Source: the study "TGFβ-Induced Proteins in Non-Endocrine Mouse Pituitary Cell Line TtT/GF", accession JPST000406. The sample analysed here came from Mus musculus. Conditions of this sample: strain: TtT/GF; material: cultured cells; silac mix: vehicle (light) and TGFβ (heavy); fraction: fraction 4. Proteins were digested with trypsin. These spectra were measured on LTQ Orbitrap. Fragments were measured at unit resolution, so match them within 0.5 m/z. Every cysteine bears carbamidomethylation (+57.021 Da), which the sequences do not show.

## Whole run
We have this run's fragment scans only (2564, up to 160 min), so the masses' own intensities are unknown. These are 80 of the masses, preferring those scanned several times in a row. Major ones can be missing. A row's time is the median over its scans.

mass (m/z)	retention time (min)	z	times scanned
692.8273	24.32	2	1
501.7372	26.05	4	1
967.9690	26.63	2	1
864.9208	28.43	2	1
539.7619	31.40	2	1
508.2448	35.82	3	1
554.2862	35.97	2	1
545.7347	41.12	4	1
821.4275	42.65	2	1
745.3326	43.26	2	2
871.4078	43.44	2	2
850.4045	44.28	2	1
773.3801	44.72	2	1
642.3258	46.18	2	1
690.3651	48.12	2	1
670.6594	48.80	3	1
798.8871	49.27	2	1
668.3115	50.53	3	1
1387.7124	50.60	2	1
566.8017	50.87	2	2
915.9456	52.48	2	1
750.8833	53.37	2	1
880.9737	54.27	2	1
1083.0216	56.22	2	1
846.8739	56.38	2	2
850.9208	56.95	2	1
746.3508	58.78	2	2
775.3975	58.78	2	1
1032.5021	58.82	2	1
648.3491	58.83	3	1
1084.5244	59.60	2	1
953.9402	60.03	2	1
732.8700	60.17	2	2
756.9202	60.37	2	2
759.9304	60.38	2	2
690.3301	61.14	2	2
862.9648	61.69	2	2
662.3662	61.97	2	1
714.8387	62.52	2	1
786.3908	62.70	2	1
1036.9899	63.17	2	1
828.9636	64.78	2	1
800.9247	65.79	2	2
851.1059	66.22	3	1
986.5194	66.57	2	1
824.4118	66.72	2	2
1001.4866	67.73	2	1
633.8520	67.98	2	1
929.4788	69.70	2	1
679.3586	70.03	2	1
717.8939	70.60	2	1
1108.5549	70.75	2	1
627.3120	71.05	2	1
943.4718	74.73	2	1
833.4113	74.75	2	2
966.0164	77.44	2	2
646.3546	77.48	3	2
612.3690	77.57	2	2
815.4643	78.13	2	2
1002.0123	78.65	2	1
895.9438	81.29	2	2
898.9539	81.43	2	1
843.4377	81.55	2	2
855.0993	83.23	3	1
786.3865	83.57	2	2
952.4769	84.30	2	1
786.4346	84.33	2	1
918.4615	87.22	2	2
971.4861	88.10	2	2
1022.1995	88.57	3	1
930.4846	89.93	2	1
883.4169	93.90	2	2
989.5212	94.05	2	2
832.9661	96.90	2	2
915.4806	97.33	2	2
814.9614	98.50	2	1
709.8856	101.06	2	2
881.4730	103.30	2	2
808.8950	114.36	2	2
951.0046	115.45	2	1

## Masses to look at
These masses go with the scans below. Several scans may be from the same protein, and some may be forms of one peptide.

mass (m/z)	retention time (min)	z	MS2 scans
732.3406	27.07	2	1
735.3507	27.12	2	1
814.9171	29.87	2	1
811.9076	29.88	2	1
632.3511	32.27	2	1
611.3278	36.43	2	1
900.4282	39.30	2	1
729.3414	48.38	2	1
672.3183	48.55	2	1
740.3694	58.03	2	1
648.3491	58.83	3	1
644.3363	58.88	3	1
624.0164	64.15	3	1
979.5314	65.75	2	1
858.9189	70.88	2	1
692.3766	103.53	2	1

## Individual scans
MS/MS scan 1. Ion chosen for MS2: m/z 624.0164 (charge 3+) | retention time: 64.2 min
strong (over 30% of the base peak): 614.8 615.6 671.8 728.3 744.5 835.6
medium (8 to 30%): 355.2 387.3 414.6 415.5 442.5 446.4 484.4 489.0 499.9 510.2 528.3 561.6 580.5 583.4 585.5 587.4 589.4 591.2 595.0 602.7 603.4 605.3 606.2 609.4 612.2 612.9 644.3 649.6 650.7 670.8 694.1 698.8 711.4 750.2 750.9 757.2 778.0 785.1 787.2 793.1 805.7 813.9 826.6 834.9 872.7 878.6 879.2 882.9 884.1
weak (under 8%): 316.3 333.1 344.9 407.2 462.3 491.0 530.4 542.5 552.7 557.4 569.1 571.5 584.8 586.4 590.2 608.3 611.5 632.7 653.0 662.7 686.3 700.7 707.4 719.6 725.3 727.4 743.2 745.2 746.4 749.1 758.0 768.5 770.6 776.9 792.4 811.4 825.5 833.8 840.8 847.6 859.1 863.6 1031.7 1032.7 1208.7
Top hit: LSDVLK(+6)PLTDAQVEAMK(+6)
Conf.: 0.99
Alternatives: none in contention
Protein: Symplekin (Sympk, Q80X82)
Peak assignments: 835.6 [y15++]; 728.3 [y13++]; 671.8 [y12++]; 583.4 [y5]; 879.2 [y16++]; 711.4 [y6]; 484.4 [y4]; 528.3 [b5]; 580.5 [b11++]; 387.3 [a4]; 785.1 [b15-H2O++]; 778.0 [y14++]; 872.7 [b8]; 499.9 [y9++]; 355.2 [y3]; 694.1 [b13++]; 1208.7 [y11]; 316.3 [b3]

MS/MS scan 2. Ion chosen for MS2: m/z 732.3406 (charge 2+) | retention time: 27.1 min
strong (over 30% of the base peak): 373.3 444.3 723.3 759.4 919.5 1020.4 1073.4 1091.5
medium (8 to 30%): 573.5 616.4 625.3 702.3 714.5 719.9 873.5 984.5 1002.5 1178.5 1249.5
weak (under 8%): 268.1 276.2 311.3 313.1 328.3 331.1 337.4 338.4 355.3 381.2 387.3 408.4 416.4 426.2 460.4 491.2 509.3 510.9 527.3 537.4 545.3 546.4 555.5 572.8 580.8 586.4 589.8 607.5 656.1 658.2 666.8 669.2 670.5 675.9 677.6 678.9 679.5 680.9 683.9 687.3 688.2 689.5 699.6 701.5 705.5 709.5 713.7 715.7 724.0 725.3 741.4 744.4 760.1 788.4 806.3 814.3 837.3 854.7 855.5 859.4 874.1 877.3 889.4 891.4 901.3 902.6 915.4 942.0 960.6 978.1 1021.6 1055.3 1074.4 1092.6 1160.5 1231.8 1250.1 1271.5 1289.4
Top hit: ITASATCGEEAPTR
Conf.: 0.99
Alternatives: none in contention
Protein: Laminin subunit alpha-5 (Lama5, Q61001)
Peak assignments: 723.3 [parent-H2O++]; 1020.4 [y9]; 373.3 [y3 or b4]; 444.3 [y4]; 1091.5 [y10]; 1073.4 [b11-H2O]; 919.5 [y8]; 759.4 [y7]; 625.3 [y12++]; 1002.5 [b10-H2O or y9-H2O]; 1178.5 [y11]; 573.5 [y5]; 616.4 [y12-H2O++]; 1249.5 [y12]; 702.3 [y6]; 873.5 [b9-H2O]; 675.9 [y13++]; 687.3 [b7-H2O]; 705.5 [b7]; 527.3 [b6-H2O]; 891.4 [b9]; 589.8 [y11++]; 901.3 [y8-H2O]; 545.3 [b6]; 268.1 [b3-H2O]; 1021.6 [y9 isotope]; 1074.4 [b11-H2O isotope]; 416.4 [a5]; 1092.6 [y10 isotope]

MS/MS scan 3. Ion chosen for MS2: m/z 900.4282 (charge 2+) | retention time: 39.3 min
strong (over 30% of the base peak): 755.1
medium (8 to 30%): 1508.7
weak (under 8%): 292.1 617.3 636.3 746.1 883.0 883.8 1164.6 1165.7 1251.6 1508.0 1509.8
Top hit: YQPCSPSTQEELINK(+6)
Conf.: 0.60
Alternatives: none in contention
Protein: Elongation factor G, mitochondrial (Gfm1, Q8K0D5), if the peptide is right
Peak assignments: 755.1 [y13++]; 1508.7 [y13]; 1164.6 [y10]; 1509.8 [y13 isotope]; 1251.6 [y11]; 1165.7 [y10 isotope]; 636.3 [b5]; 292.1 [b2]

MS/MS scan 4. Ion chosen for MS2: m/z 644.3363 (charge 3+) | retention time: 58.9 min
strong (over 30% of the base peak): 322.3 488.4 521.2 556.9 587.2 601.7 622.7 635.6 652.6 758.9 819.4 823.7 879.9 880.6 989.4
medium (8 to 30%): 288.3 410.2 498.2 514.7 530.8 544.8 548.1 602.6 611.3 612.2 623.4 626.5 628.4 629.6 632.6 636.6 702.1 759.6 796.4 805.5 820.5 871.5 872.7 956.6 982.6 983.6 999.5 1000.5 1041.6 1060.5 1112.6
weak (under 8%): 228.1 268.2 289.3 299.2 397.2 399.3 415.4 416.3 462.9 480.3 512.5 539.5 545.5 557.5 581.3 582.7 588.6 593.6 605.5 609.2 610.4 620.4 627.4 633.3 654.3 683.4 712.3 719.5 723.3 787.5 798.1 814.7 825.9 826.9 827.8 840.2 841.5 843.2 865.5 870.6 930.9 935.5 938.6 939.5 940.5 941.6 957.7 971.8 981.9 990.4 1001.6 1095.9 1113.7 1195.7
Top hit: ATLENVTNLRPVGEDFR
Conf.: 0.99
Alternatives: none in contention
Protein: CXXC motif containing zinc binding protein (Czib, Q8BHG2)
Peak assignments: 823.7 [y14++]; 879.9 [y15++]; 587.2 [y15+++]; 819.4 [y7]; 758.9 [y13++]; 322.3 [y2]; 601.7 [y10++]; 556.9 [b10++]; 488.4 [y8++]; 652.6 [y11++]; 805.5 [b15++]; 702.1 [y12++]; 623.4 [y5]; 544.8 [y9++]; 1112.6 [b10]; 956.6 [b9]; 796.4 [b15-H2O++]; 820.5 [y7 isotope]; 611.3 [b6-NH3]; 628.4 [b6]; 410.2 [y7++]; 957.7 [b9 isotope]; 1113.7 [b10 isotope]; 610.4 [b6-H2O]; 415.4 [b4]; 397.2 [b4-H2O]

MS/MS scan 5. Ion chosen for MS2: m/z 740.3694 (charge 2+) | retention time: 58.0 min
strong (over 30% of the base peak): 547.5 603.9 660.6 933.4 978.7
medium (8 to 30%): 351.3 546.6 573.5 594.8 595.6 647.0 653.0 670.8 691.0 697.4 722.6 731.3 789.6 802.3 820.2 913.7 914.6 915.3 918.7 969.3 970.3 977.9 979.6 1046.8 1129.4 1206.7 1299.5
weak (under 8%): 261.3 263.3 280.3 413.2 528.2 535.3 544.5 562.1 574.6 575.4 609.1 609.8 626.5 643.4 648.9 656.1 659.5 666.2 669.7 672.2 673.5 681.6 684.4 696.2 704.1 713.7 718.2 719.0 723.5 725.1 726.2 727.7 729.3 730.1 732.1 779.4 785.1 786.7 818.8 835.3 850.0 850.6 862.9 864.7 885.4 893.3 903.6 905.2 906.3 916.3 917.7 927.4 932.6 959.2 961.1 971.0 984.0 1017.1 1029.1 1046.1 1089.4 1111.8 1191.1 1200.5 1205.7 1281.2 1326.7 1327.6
Top hit: SWCQEELPVAVR(+6)
Conf.: 0.99
Alternatives: none in contention
Protein: Stalled ribosome sensor GCN1 (Gcn1, E9PVA8)
Peak assignments: 547.5 [y5]; 603.9 [y10++]; 933.4 [b7]; 660.6 [y6]; 915.3 [b7-H2O]; 731.3 [parent-H2O++]; 789.6 [y7]; 1299.5 [b11]; 918.7 [y8]; 1046.8 [y9]; 802.3 [b6-H2O]; 1129.4 [b9]; 820.2 [b6]; 1206.7 [y10]; 351.3 [y3]; 1200.5 [b10]; 263.3 [y2-NH3]; 280.3 [y2]

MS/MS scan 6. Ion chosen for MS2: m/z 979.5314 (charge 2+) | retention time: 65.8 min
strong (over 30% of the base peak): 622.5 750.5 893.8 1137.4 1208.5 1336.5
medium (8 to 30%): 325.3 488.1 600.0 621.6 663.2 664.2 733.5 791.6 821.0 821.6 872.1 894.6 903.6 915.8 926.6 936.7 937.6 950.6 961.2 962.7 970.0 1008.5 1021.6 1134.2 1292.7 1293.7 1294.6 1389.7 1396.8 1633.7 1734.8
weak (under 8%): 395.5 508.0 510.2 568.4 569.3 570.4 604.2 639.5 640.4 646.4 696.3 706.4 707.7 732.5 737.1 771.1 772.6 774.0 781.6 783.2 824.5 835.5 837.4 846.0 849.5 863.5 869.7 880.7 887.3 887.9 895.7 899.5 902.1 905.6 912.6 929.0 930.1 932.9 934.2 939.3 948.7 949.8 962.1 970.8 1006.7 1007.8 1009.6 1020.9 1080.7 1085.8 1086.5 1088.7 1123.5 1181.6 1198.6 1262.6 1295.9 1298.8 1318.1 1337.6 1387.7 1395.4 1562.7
Top hit: ALQAAIQQLAEAQPEATAK(+6)
Conf.: 0.99
Alternatives: none in contention
Protein: Stalled ribosome sensor GCN1 (Gcn1, E9PVA8)
Peak assignments: 1336.5 [b13]; 1208.5 [b12]; 622.5 [y6]; 1137.4 [b11]; 750.5 [y7]; 937.6 [b9]; 1008.5 [b10]; 950.6 [y9]; 821.6 [y8]; 1021.6 [y10]; 1633.7 [b16]; 1734.8 [b17]; 325.3 [y3]; 568.4 [b6]; 1337.6 [b13 isotope]; 1562.7 [b15]; 604.2 [y6-H2O]; 1009.6 [b10 isotope]; 696.3 [b7]; 1262.6 [y12]; 824.5 [b8]

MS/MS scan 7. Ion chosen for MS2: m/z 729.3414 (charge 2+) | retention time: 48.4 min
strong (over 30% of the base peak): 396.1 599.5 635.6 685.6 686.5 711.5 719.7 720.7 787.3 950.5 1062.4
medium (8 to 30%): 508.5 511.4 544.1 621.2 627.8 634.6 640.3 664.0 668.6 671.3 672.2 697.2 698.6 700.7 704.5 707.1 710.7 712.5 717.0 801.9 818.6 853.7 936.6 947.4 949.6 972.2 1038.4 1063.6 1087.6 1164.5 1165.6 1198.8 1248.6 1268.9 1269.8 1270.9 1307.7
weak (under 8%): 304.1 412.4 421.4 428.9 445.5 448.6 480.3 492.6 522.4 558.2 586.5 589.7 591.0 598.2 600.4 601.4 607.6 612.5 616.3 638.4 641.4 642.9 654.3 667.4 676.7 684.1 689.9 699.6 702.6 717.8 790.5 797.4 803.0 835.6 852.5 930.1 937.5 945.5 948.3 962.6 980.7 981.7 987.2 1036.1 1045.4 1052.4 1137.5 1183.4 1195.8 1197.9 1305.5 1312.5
Top hit: IEQHYFEDWGK(+6)
Conf.: 0.99
Alternatives: none in contention
Protein: Metaxin-2 (Mtx2, O88441)
Peak assignments: 1062.4 [b8]; 396.1 [y3]; 950.5 [y7]; 787.3 [y6]; 1087.6 [y8]; 671.3 [b5]; 1248.6 [b9]; 640.3 [y5]; 947.4 [b7]; 672.2 [b5 isotope]; 511.4 [y4]; 508.5 [b4]; 654.3 [b5-NH3]; 1305.5 [b10]; 948.3 [b7 isotope]; 480.3 [a4]; 641.4 [y5 isotope]; 1045.4 [b8-NH3]

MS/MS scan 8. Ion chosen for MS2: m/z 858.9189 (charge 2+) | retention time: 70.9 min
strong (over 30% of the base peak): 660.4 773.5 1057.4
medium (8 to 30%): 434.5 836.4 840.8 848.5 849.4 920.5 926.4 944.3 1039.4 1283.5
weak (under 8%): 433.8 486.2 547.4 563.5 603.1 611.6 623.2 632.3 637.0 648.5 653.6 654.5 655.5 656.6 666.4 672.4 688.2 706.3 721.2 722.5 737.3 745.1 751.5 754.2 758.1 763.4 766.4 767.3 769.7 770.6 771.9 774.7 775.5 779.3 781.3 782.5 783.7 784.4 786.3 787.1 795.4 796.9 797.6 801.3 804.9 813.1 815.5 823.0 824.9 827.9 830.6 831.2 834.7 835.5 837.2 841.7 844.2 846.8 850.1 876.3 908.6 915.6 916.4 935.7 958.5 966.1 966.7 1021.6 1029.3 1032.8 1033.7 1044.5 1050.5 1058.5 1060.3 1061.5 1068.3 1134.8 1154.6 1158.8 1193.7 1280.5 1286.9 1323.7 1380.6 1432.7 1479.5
Top hit: SGEYSCIFLPEPVGR(+6)
Conf.: 0.99
Alternatives: none in contention
Protein: Basigin (Bsg, P18572)
Peak assignments: 660.4 [y6]; 1057.4 [b9]; 773.5 [y7]; 920.5 [y8]; 1039.4 [b9-H2O]; 944.3 [b8]; 1283.5 [b11]; 434.5 [y4]; 926.4 [b8-H2O]; 1033.7 [y9]; 779.3 [b7-H2O]; 1193.7 [y10]; 815.5 [y14++]; 1380.6 [b12]; 774.7 [y7 isotope]; 1058.5 [b9 isotope]

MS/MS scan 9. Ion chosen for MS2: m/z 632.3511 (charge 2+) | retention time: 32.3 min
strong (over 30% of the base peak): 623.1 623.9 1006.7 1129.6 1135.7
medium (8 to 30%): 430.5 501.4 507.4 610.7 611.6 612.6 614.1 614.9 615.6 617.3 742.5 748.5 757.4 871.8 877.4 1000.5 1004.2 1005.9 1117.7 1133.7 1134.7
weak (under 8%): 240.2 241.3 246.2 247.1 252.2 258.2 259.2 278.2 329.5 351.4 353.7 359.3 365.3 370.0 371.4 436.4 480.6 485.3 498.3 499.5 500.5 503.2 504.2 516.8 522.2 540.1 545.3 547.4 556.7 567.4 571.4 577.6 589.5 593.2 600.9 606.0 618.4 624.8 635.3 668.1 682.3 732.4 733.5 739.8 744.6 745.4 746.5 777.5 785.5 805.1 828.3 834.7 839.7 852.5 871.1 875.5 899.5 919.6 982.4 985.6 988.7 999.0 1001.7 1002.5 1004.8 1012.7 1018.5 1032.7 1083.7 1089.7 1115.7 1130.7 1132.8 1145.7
Top hit: no peptide assigned

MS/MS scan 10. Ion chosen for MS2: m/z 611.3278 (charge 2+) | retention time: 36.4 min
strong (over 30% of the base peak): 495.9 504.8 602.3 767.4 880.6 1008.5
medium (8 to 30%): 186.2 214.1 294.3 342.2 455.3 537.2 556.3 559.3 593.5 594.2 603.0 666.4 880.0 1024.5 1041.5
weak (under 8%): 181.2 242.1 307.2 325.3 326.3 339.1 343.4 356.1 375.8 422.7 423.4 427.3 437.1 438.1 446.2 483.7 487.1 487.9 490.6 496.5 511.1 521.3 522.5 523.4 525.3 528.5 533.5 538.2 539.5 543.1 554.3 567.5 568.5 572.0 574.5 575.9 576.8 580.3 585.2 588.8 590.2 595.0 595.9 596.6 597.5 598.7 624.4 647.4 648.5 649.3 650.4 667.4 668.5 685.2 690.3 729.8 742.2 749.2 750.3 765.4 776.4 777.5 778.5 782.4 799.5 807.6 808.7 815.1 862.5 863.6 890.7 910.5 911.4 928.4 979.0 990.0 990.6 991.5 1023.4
Top hit: NVQLTENEIR(+6)
Conf.: 0.99
Alternatives: none in contention
Protein: Serine/threonine-protein phosphatase PP1-alpha catalytic subunit (Ppp1ca, P62137)
Peak assignments: 602.3 [parent-H2O++]; 1008.5 [y8]; 767.4 [y6]; 880.6 [y7]; 504.8 [y8++]; 495.9 [y8-H2O++]; 666.4 [y5]; 455.3 [b4]; 342.2 [b3]; 537.2 [y4]; 1041.5 [b9]; 294.3 [y2]; 1024.5 [b9-NH3]; 214.1 [b2]; 186.2 [a2]; 556.3 [b5]; 928.4 [b8]; 911.4 [b8-NH3]; 423.4 [y3]; 181.2 [y1]; 862.5 [y7-H2O]; 991.5 [y8-NH3]; 990.6 [y8-H2O]; 799.5 [b7]; 554.3 [y9++]; 438.1 [b4-NH3]; 427.3 [a4]; 648.5 [y5-H2O]; 1023.4 [b9-H2O]

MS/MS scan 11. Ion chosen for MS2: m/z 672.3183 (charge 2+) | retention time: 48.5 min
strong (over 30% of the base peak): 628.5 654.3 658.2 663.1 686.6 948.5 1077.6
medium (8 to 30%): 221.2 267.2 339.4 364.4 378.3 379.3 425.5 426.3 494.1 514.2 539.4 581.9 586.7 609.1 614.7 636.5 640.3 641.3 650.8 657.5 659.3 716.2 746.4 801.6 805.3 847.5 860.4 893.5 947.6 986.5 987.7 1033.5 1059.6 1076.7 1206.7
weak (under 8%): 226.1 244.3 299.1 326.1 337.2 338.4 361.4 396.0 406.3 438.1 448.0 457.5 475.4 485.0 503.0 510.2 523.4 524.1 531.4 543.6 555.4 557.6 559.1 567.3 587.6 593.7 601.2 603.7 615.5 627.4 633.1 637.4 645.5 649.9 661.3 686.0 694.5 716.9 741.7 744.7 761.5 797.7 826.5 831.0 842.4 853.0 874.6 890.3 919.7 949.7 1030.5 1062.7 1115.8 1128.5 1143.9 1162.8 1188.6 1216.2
Top hit: HEEFDFISGTR(+6)
Conf.: 0.99
Alternatives: none in contention
Protein: Bifunctional 3'-phosphoadenosine 5'-phosphosulfate synthase 2 (Papss2, O88428)
Peak assignments: 1077.6 [y9]; 663.1 [parent-H2O++]; 948.5 [y8]; 686.6 [y6]; 658.2 [b5]; 1206.7 [y10]; 378.3 [b3-H2O]; 801.6 [y7]; 267.2 [b2]; 805.3 [b6]; 539.4 [y5]; 339.4 [y3]; 659.3 [b5 isotope]; 426.3 [y4]; 1059.6 [y9-H2O]; 640.3 [b5-H2O]; 949.7 [y8 isotope]; 1062.7 [b9]; 1188.6 [y10-H2O]

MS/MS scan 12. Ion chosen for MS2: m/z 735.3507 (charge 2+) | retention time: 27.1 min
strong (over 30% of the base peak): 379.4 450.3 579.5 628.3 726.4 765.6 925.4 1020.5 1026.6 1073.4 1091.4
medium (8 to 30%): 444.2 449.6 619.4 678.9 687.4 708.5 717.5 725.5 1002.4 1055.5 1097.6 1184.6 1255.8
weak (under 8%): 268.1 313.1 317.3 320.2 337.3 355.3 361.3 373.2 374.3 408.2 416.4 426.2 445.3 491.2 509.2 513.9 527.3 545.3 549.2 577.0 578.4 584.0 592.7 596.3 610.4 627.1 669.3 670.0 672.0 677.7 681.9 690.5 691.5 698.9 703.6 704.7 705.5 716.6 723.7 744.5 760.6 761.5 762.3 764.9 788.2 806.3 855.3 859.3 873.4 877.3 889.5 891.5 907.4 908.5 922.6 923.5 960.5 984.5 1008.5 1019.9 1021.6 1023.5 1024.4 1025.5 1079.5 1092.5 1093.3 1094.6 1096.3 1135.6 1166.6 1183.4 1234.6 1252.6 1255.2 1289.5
Relative to scan 2, the neutral mass is about 6.02 Da heavier. The peaks in common include scan 2's b6, b7 and b9. Moved by the same mass: that scan's y4 to 450.3, y5 to 579.5, y6 to 708.5, y7 to 765.6, y8 to 925.4.
Top hit: ITASATCGEEAPTR(+6)
Conf.: 0.99
Alternatives: none in contention
Protein: Laminin subunit alpha-5 (Lama5, Q61001)
Peak assignments: 726.4 [parent-H2O++]; 1026.6 [y9]; 379.4 [y3]; 450.3 [y4]; 925.4 [y8]; 1091.4 [b11]; 765.6 [y7]; 1073.4 [b11-H2O]; 628.3 [y12++]; 1020.5 [b10]; 579.5 [y5]; 1184.6 [y11]; 1097.6 [y10]; 1002.4 [b10-H2O]; 619.4 [y12-H2O++]; 708.5 [y6]; 1255.8 [y12]; 444.2 [b5]; 687.4 [b7-H2O]; 678.9 [y13++]; 527.3 [b6-H2O]; 373.2 [b4]; 891.5 [b9]; 1079.5 [y10-H2O]; 873.4 [b9-H2O]; 1166.6 [y11-H2O]; 705.5 [b7]; 545.3 [b6]; 691.5 [y6-NH3]; 690.5 [y6-H2O]; 908.5 [y8-NH3]; 762.3 [b8]; 744.5 [b8-H2O]; 355.3 [b4-H2O]; 416.4 [a5]; 1008.5 [y9-H2O]; 361.3 [y3-H2O]; 1092.5 [b11 isotope]; 907.4 [y8-H2O]; 445.3 [b5 isotope]; 1021.6 [b10 isotope]

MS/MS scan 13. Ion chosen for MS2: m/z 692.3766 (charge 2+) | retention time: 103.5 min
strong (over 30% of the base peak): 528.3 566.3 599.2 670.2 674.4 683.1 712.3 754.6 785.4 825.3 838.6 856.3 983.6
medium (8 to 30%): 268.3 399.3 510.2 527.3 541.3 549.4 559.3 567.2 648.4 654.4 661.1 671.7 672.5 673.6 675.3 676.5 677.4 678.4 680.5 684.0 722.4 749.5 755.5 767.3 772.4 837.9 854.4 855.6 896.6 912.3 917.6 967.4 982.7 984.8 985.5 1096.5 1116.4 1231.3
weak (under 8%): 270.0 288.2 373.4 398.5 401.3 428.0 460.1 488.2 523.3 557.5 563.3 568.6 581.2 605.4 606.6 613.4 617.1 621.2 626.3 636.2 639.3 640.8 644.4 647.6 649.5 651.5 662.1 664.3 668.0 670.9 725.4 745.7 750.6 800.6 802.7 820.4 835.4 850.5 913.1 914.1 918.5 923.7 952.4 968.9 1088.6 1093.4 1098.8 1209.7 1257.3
Top hit: SSLLSALLAEMDK(+6)
Conf.: 0.99
Alternatives: none in contention
Protein: Multidrug resistance-associated protein 1 (Abcc1, O35379)
Peak assignments: 528.3 [y4]; 683.1 [parent-H2O++]; 599.2 [y5]; 856.3 [b9]; 983.6 [y9]; 785.4 [b8]; 825.3 [y7]; 712.3 [y6]; 767.3 [b8-H2O]; 896.6 [y8]; 985.5 [b10]; 672.5 [b7]; 1116.4 [b11]; 1096.5 [y10]; 399.3 [y3]; 559.3 [b6]; 654.4 [b7-H2O]; 510.2 [y4-H2O]; 541.3 [b6-H2O]; 673.6 [b7 isotope]; 967.4 [b10-H2O]; 268.3 [y2]; 581.2 [y5-H2O]; 488.2 [b5]; 1209.7 [y11]; 401.3 [b4]; 270.0 [b3-H2O]; 288.2 [b3]

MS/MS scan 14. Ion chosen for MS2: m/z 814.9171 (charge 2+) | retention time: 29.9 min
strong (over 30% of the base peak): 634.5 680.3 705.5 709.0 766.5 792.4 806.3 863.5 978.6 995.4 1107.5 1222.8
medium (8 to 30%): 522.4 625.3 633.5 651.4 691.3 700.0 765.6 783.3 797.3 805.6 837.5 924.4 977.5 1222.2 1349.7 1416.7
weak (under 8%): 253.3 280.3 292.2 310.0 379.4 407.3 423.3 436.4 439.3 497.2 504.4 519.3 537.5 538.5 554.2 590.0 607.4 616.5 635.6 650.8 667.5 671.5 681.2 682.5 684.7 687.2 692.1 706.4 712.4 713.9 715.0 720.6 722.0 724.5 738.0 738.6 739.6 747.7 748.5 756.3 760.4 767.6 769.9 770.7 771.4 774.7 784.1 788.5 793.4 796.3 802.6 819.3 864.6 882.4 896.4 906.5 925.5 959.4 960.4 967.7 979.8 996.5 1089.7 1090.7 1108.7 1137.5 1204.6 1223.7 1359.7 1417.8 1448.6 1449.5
Top hit: VIGHDEDASAPTGVVR(+6)
Conf.: 0.99
Alternatives: none in contention
Protein: Immunity-related GTPase family M protein 1 (Irgm1, Q60766)
Peak assignments: 634.5 [y6]; 709.0 [y14++]; 863.5 [y9]; 1222.8 [y12]; 792.4 [y8]; 1107.5 [y11]; 995.4 [b10]; 806.3 [parent-H2O++]; 705.5 [y7]; 978.6 [y10]; 680.3 [y13++]; 766.5 [b7]; 977.5 [b10-H2O]; 837.5 [b8]; 765.6 [y15++]; 924.4 [b9]; 1416.7 [y14]; 522.4 [b5]; 633.5 [b6-H2O]; 700.0 [y14-H2O++]; 651.4 [b6]; 1349.7 [b14]; 906.5 [b9-H2O]; 1448.6 [b15]; 635.6 [y6 isotope]; 864.6 [y9 isotope]; 748.5 [b7-H2O]; 1223.7 [y12 isotope]; 1108.7 [y11 isotope]; 996.5 [b10 isotope]; 979.8 [y10 isotope]; 1089.7 [y11-H2O]; 793.4 [y8 isotope]; 407.3 [b4]; 280.3 [y2]; 960.4 [y10-H2O]; 1204.6 [y12-H2O]; 436.4 [y4]; 519.3 [y5-H2O]; 767.6 [b7 isotope]; 819.3 [b8-H2O]; 537.5 [y5]; 616.5 [y6-H2O]; 706.4 [y7 isotope]; 925.5 [b9 isotope]; 504.4 [b5-H2O]; 1359.7 [y13]; 1449.5 [b15 isotope]; 1417.8 [y14 isotope]

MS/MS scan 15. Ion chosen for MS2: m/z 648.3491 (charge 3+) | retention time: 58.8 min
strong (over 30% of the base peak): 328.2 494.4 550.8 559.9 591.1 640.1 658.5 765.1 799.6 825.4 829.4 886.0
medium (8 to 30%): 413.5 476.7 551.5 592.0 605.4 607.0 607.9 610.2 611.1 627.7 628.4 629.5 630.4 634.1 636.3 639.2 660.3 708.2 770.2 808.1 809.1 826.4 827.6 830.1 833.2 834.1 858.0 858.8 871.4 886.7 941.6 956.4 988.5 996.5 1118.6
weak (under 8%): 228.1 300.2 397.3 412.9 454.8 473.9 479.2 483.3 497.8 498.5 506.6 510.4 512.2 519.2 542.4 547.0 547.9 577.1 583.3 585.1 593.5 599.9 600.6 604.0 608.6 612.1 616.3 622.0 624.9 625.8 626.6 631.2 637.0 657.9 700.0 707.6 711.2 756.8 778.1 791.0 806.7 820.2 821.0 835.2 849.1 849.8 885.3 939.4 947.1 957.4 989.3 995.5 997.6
Against scan 4, this peptide measures about 12.04 Da heavier. The peaks in common include scan 4's b6 and b9. Shifted by that mass, divided by the ion's charge: scan 4's y8++ to 494.4, y9++ to 550.8, y10++ to 607.9, y11++ to 658.5, y12++ to 708.2.
Top hit: ATLENVTNLR(+6)PVGEDFR(+6)
Conf.: 0.99
Alternatives: none in contention
Protein: CXXC motif containing zinc binding protein (Czib, Q8BHG2)
Peak assignments: 765.1 [y13++]; 829.4 [y14++]; 591.1 [y15+++]; 658.5 [y11++]; 886.0 [y15++]; 825.4 [y7]; 550.8 [y9++]; 328.2 [y2]; 559.9 [b10++]; 799.6 [b15-H2O++]; 494.4 [y8++]; 708.2 [y12++]; 607.9 [y10++]; 413.5 [y7++ or b8-H2O++]; 826.4 [y7 isotope]; 1118.6 [b10]; 629.5 [y5]; 628.4 [b6]; 956.4 [b9]; 957.4 [b9 isotope]; 657.9 [b12++]

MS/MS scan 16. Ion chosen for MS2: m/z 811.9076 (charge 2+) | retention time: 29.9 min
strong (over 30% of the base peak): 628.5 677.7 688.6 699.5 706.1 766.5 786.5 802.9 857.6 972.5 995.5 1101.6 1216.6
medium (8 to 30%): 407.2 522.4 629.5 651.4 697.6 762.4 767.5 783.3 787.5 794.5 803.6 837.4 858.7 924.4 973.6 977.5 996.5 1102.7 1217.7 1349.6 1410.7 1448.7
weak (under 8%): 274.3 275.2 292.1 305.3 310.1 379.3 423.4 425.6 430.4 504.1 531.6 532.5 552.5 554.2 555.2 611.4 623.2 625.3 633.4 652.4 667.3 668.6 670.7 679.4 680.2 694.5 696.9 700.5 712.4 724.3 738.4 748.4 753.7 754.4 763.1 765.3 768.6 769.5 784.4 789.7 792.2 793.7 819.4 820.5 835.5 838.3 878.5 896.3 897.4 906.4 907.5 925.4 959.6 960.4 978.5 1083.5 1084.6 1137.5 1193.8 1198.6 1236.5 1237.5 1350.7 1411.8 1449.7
Relative to scan 14, the neutral mass is about 6.02 Da lighter. Shared peaks include scan 14's b5, b6, b7, b8, b9, b10, b14 and b15. Moved by the same mass: scan 14's y2 to 274.3, y4 to 430.4, y6 to 628.5, y7 to 699.5, y8 to 786.5.
Top hit: VIGHDEDASAPTGVVR
Conf.: 0.99
Alternatives: none in contention
Protein: Immunity-related GTPase family M protein 1 (Irgm1, Q60766)
Peak assignments: 628.5 [y6]; 706.1 [y14++]; 857.6 [y9]; 1216.6 [y12]; 802.9 [parent-H2O++]; 786.5 [y8]; 995.5 [b10]; 699.5 [y7]; 766.5 [b7]; 677.7 [y13++]; 1101.6 [y11]; 972.5 [y10]; 977.5 [b10-H2O]; 858.7 [y9 isotope]; 1217.7 [y12 isotope]; 924.4 [b9]; 837.4 [b8]; 629.5 [y6 isotope]; 762.4 [y15++]; 1102.7 [y11 isotope]; 651.4 [b6]; 522.4 [b5]; 973.6 [y10 isotope]; 996.5 [b10 isotope]; 767.5 [b7 isotope]; 1448.7 [b15]; 1410.7 [y14]; 787.5 [y8 isotope]; 407.2 [b4]; 1349.6 [b14]; 700.5 [y7 isotope]; 906.4 [b9-H2O]; 748.4 [b7-H2O]; 1449.7 [b15 isotope]; 925.4 [b9 isotope]; 633.4 [b6-H2O]; 978.5 [b10-H2O isotope]; 1350.7 [b14 isotope]; 838.3 [b8 isotope]; 274.3 [y2]; 1083.5 [y11-H2O]; 379.3 [a4]; 769.5 [y8-NH3]; 652.4 [b6 isotope]; 819.4 [b8-H2O]; 1411.8 [y14 isotope]; 738.4 [a7]; 907.5 [b9-H2O isotope]; 430.4 [y4]; 1198.6 [y12-H2O]; 820.5 [b8-H2O isotope]

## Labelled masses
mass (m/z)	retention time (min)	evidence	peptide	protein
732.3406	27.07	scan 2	ITASATCGEEAPTR	Lama5
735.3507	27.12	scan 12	ITASATCGEEAPTR(+6)	Lama5
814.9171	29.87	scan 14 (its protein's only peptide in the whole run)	VIGHDEDASAPTGVVR(+6)	Irgm1 (rests on one peptide)
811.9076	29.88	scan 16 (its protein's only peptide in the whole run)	VIGHDEDASAPTGVVR	Irgm1 (rests on one peptide)
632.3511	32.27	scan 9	unknown	-
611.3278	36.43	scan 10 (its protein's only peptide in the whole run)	NVQLTENEIR(+6)	Ppp1ca (rests on one peptide)
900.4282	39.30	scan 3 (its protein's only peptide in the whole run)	YQPCSPSTQEELINK(+6) (uncertain)	Gfm1, if the peptide is right (rests on one peptide)
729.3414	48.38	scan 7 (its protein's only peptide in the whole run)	IEQHYFEDWGK(+6)	Mtx2 (rests on one peptide)
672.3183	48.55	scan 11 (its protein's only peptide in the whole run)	HEEFDFISGTR(+6)	Papss2 (rests on one peptide)
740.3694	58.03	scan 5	SWCQEELPVAVR(+6)	Gcn1
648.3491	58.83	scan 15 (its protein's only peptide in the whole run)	ATLENVTNLR(+6)PVGEDFR(+6)	Czib (rests on one peptide)
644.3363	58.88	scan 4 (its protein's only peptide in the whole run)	ATLENVTNLRPVGEDFR	Czib (rests on one peptide)
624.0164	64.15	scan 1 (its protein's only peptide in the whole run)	LSDVLK(+6)PLTDAQVEAMK(+6)	Sympk (rests on one peptide)
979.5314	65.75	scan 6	ALQAAIQQLAEAQPEATAK(+6)	Gcn1
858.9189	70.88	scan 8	SGEYSCIFLPEPVGR(+6)	Bsg
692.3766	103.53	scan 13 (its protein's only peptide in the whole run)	SSLLSALLAEMDK(+6)	Abcc1 (rests on one peptide)

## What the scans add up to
- Scans 5 and 6: 2 peptides of Stalled ribosome sensor GCN1 (Gcn1, E9PVA8). These scans cover residues 69-87 and 937-948 of its 2671 residues.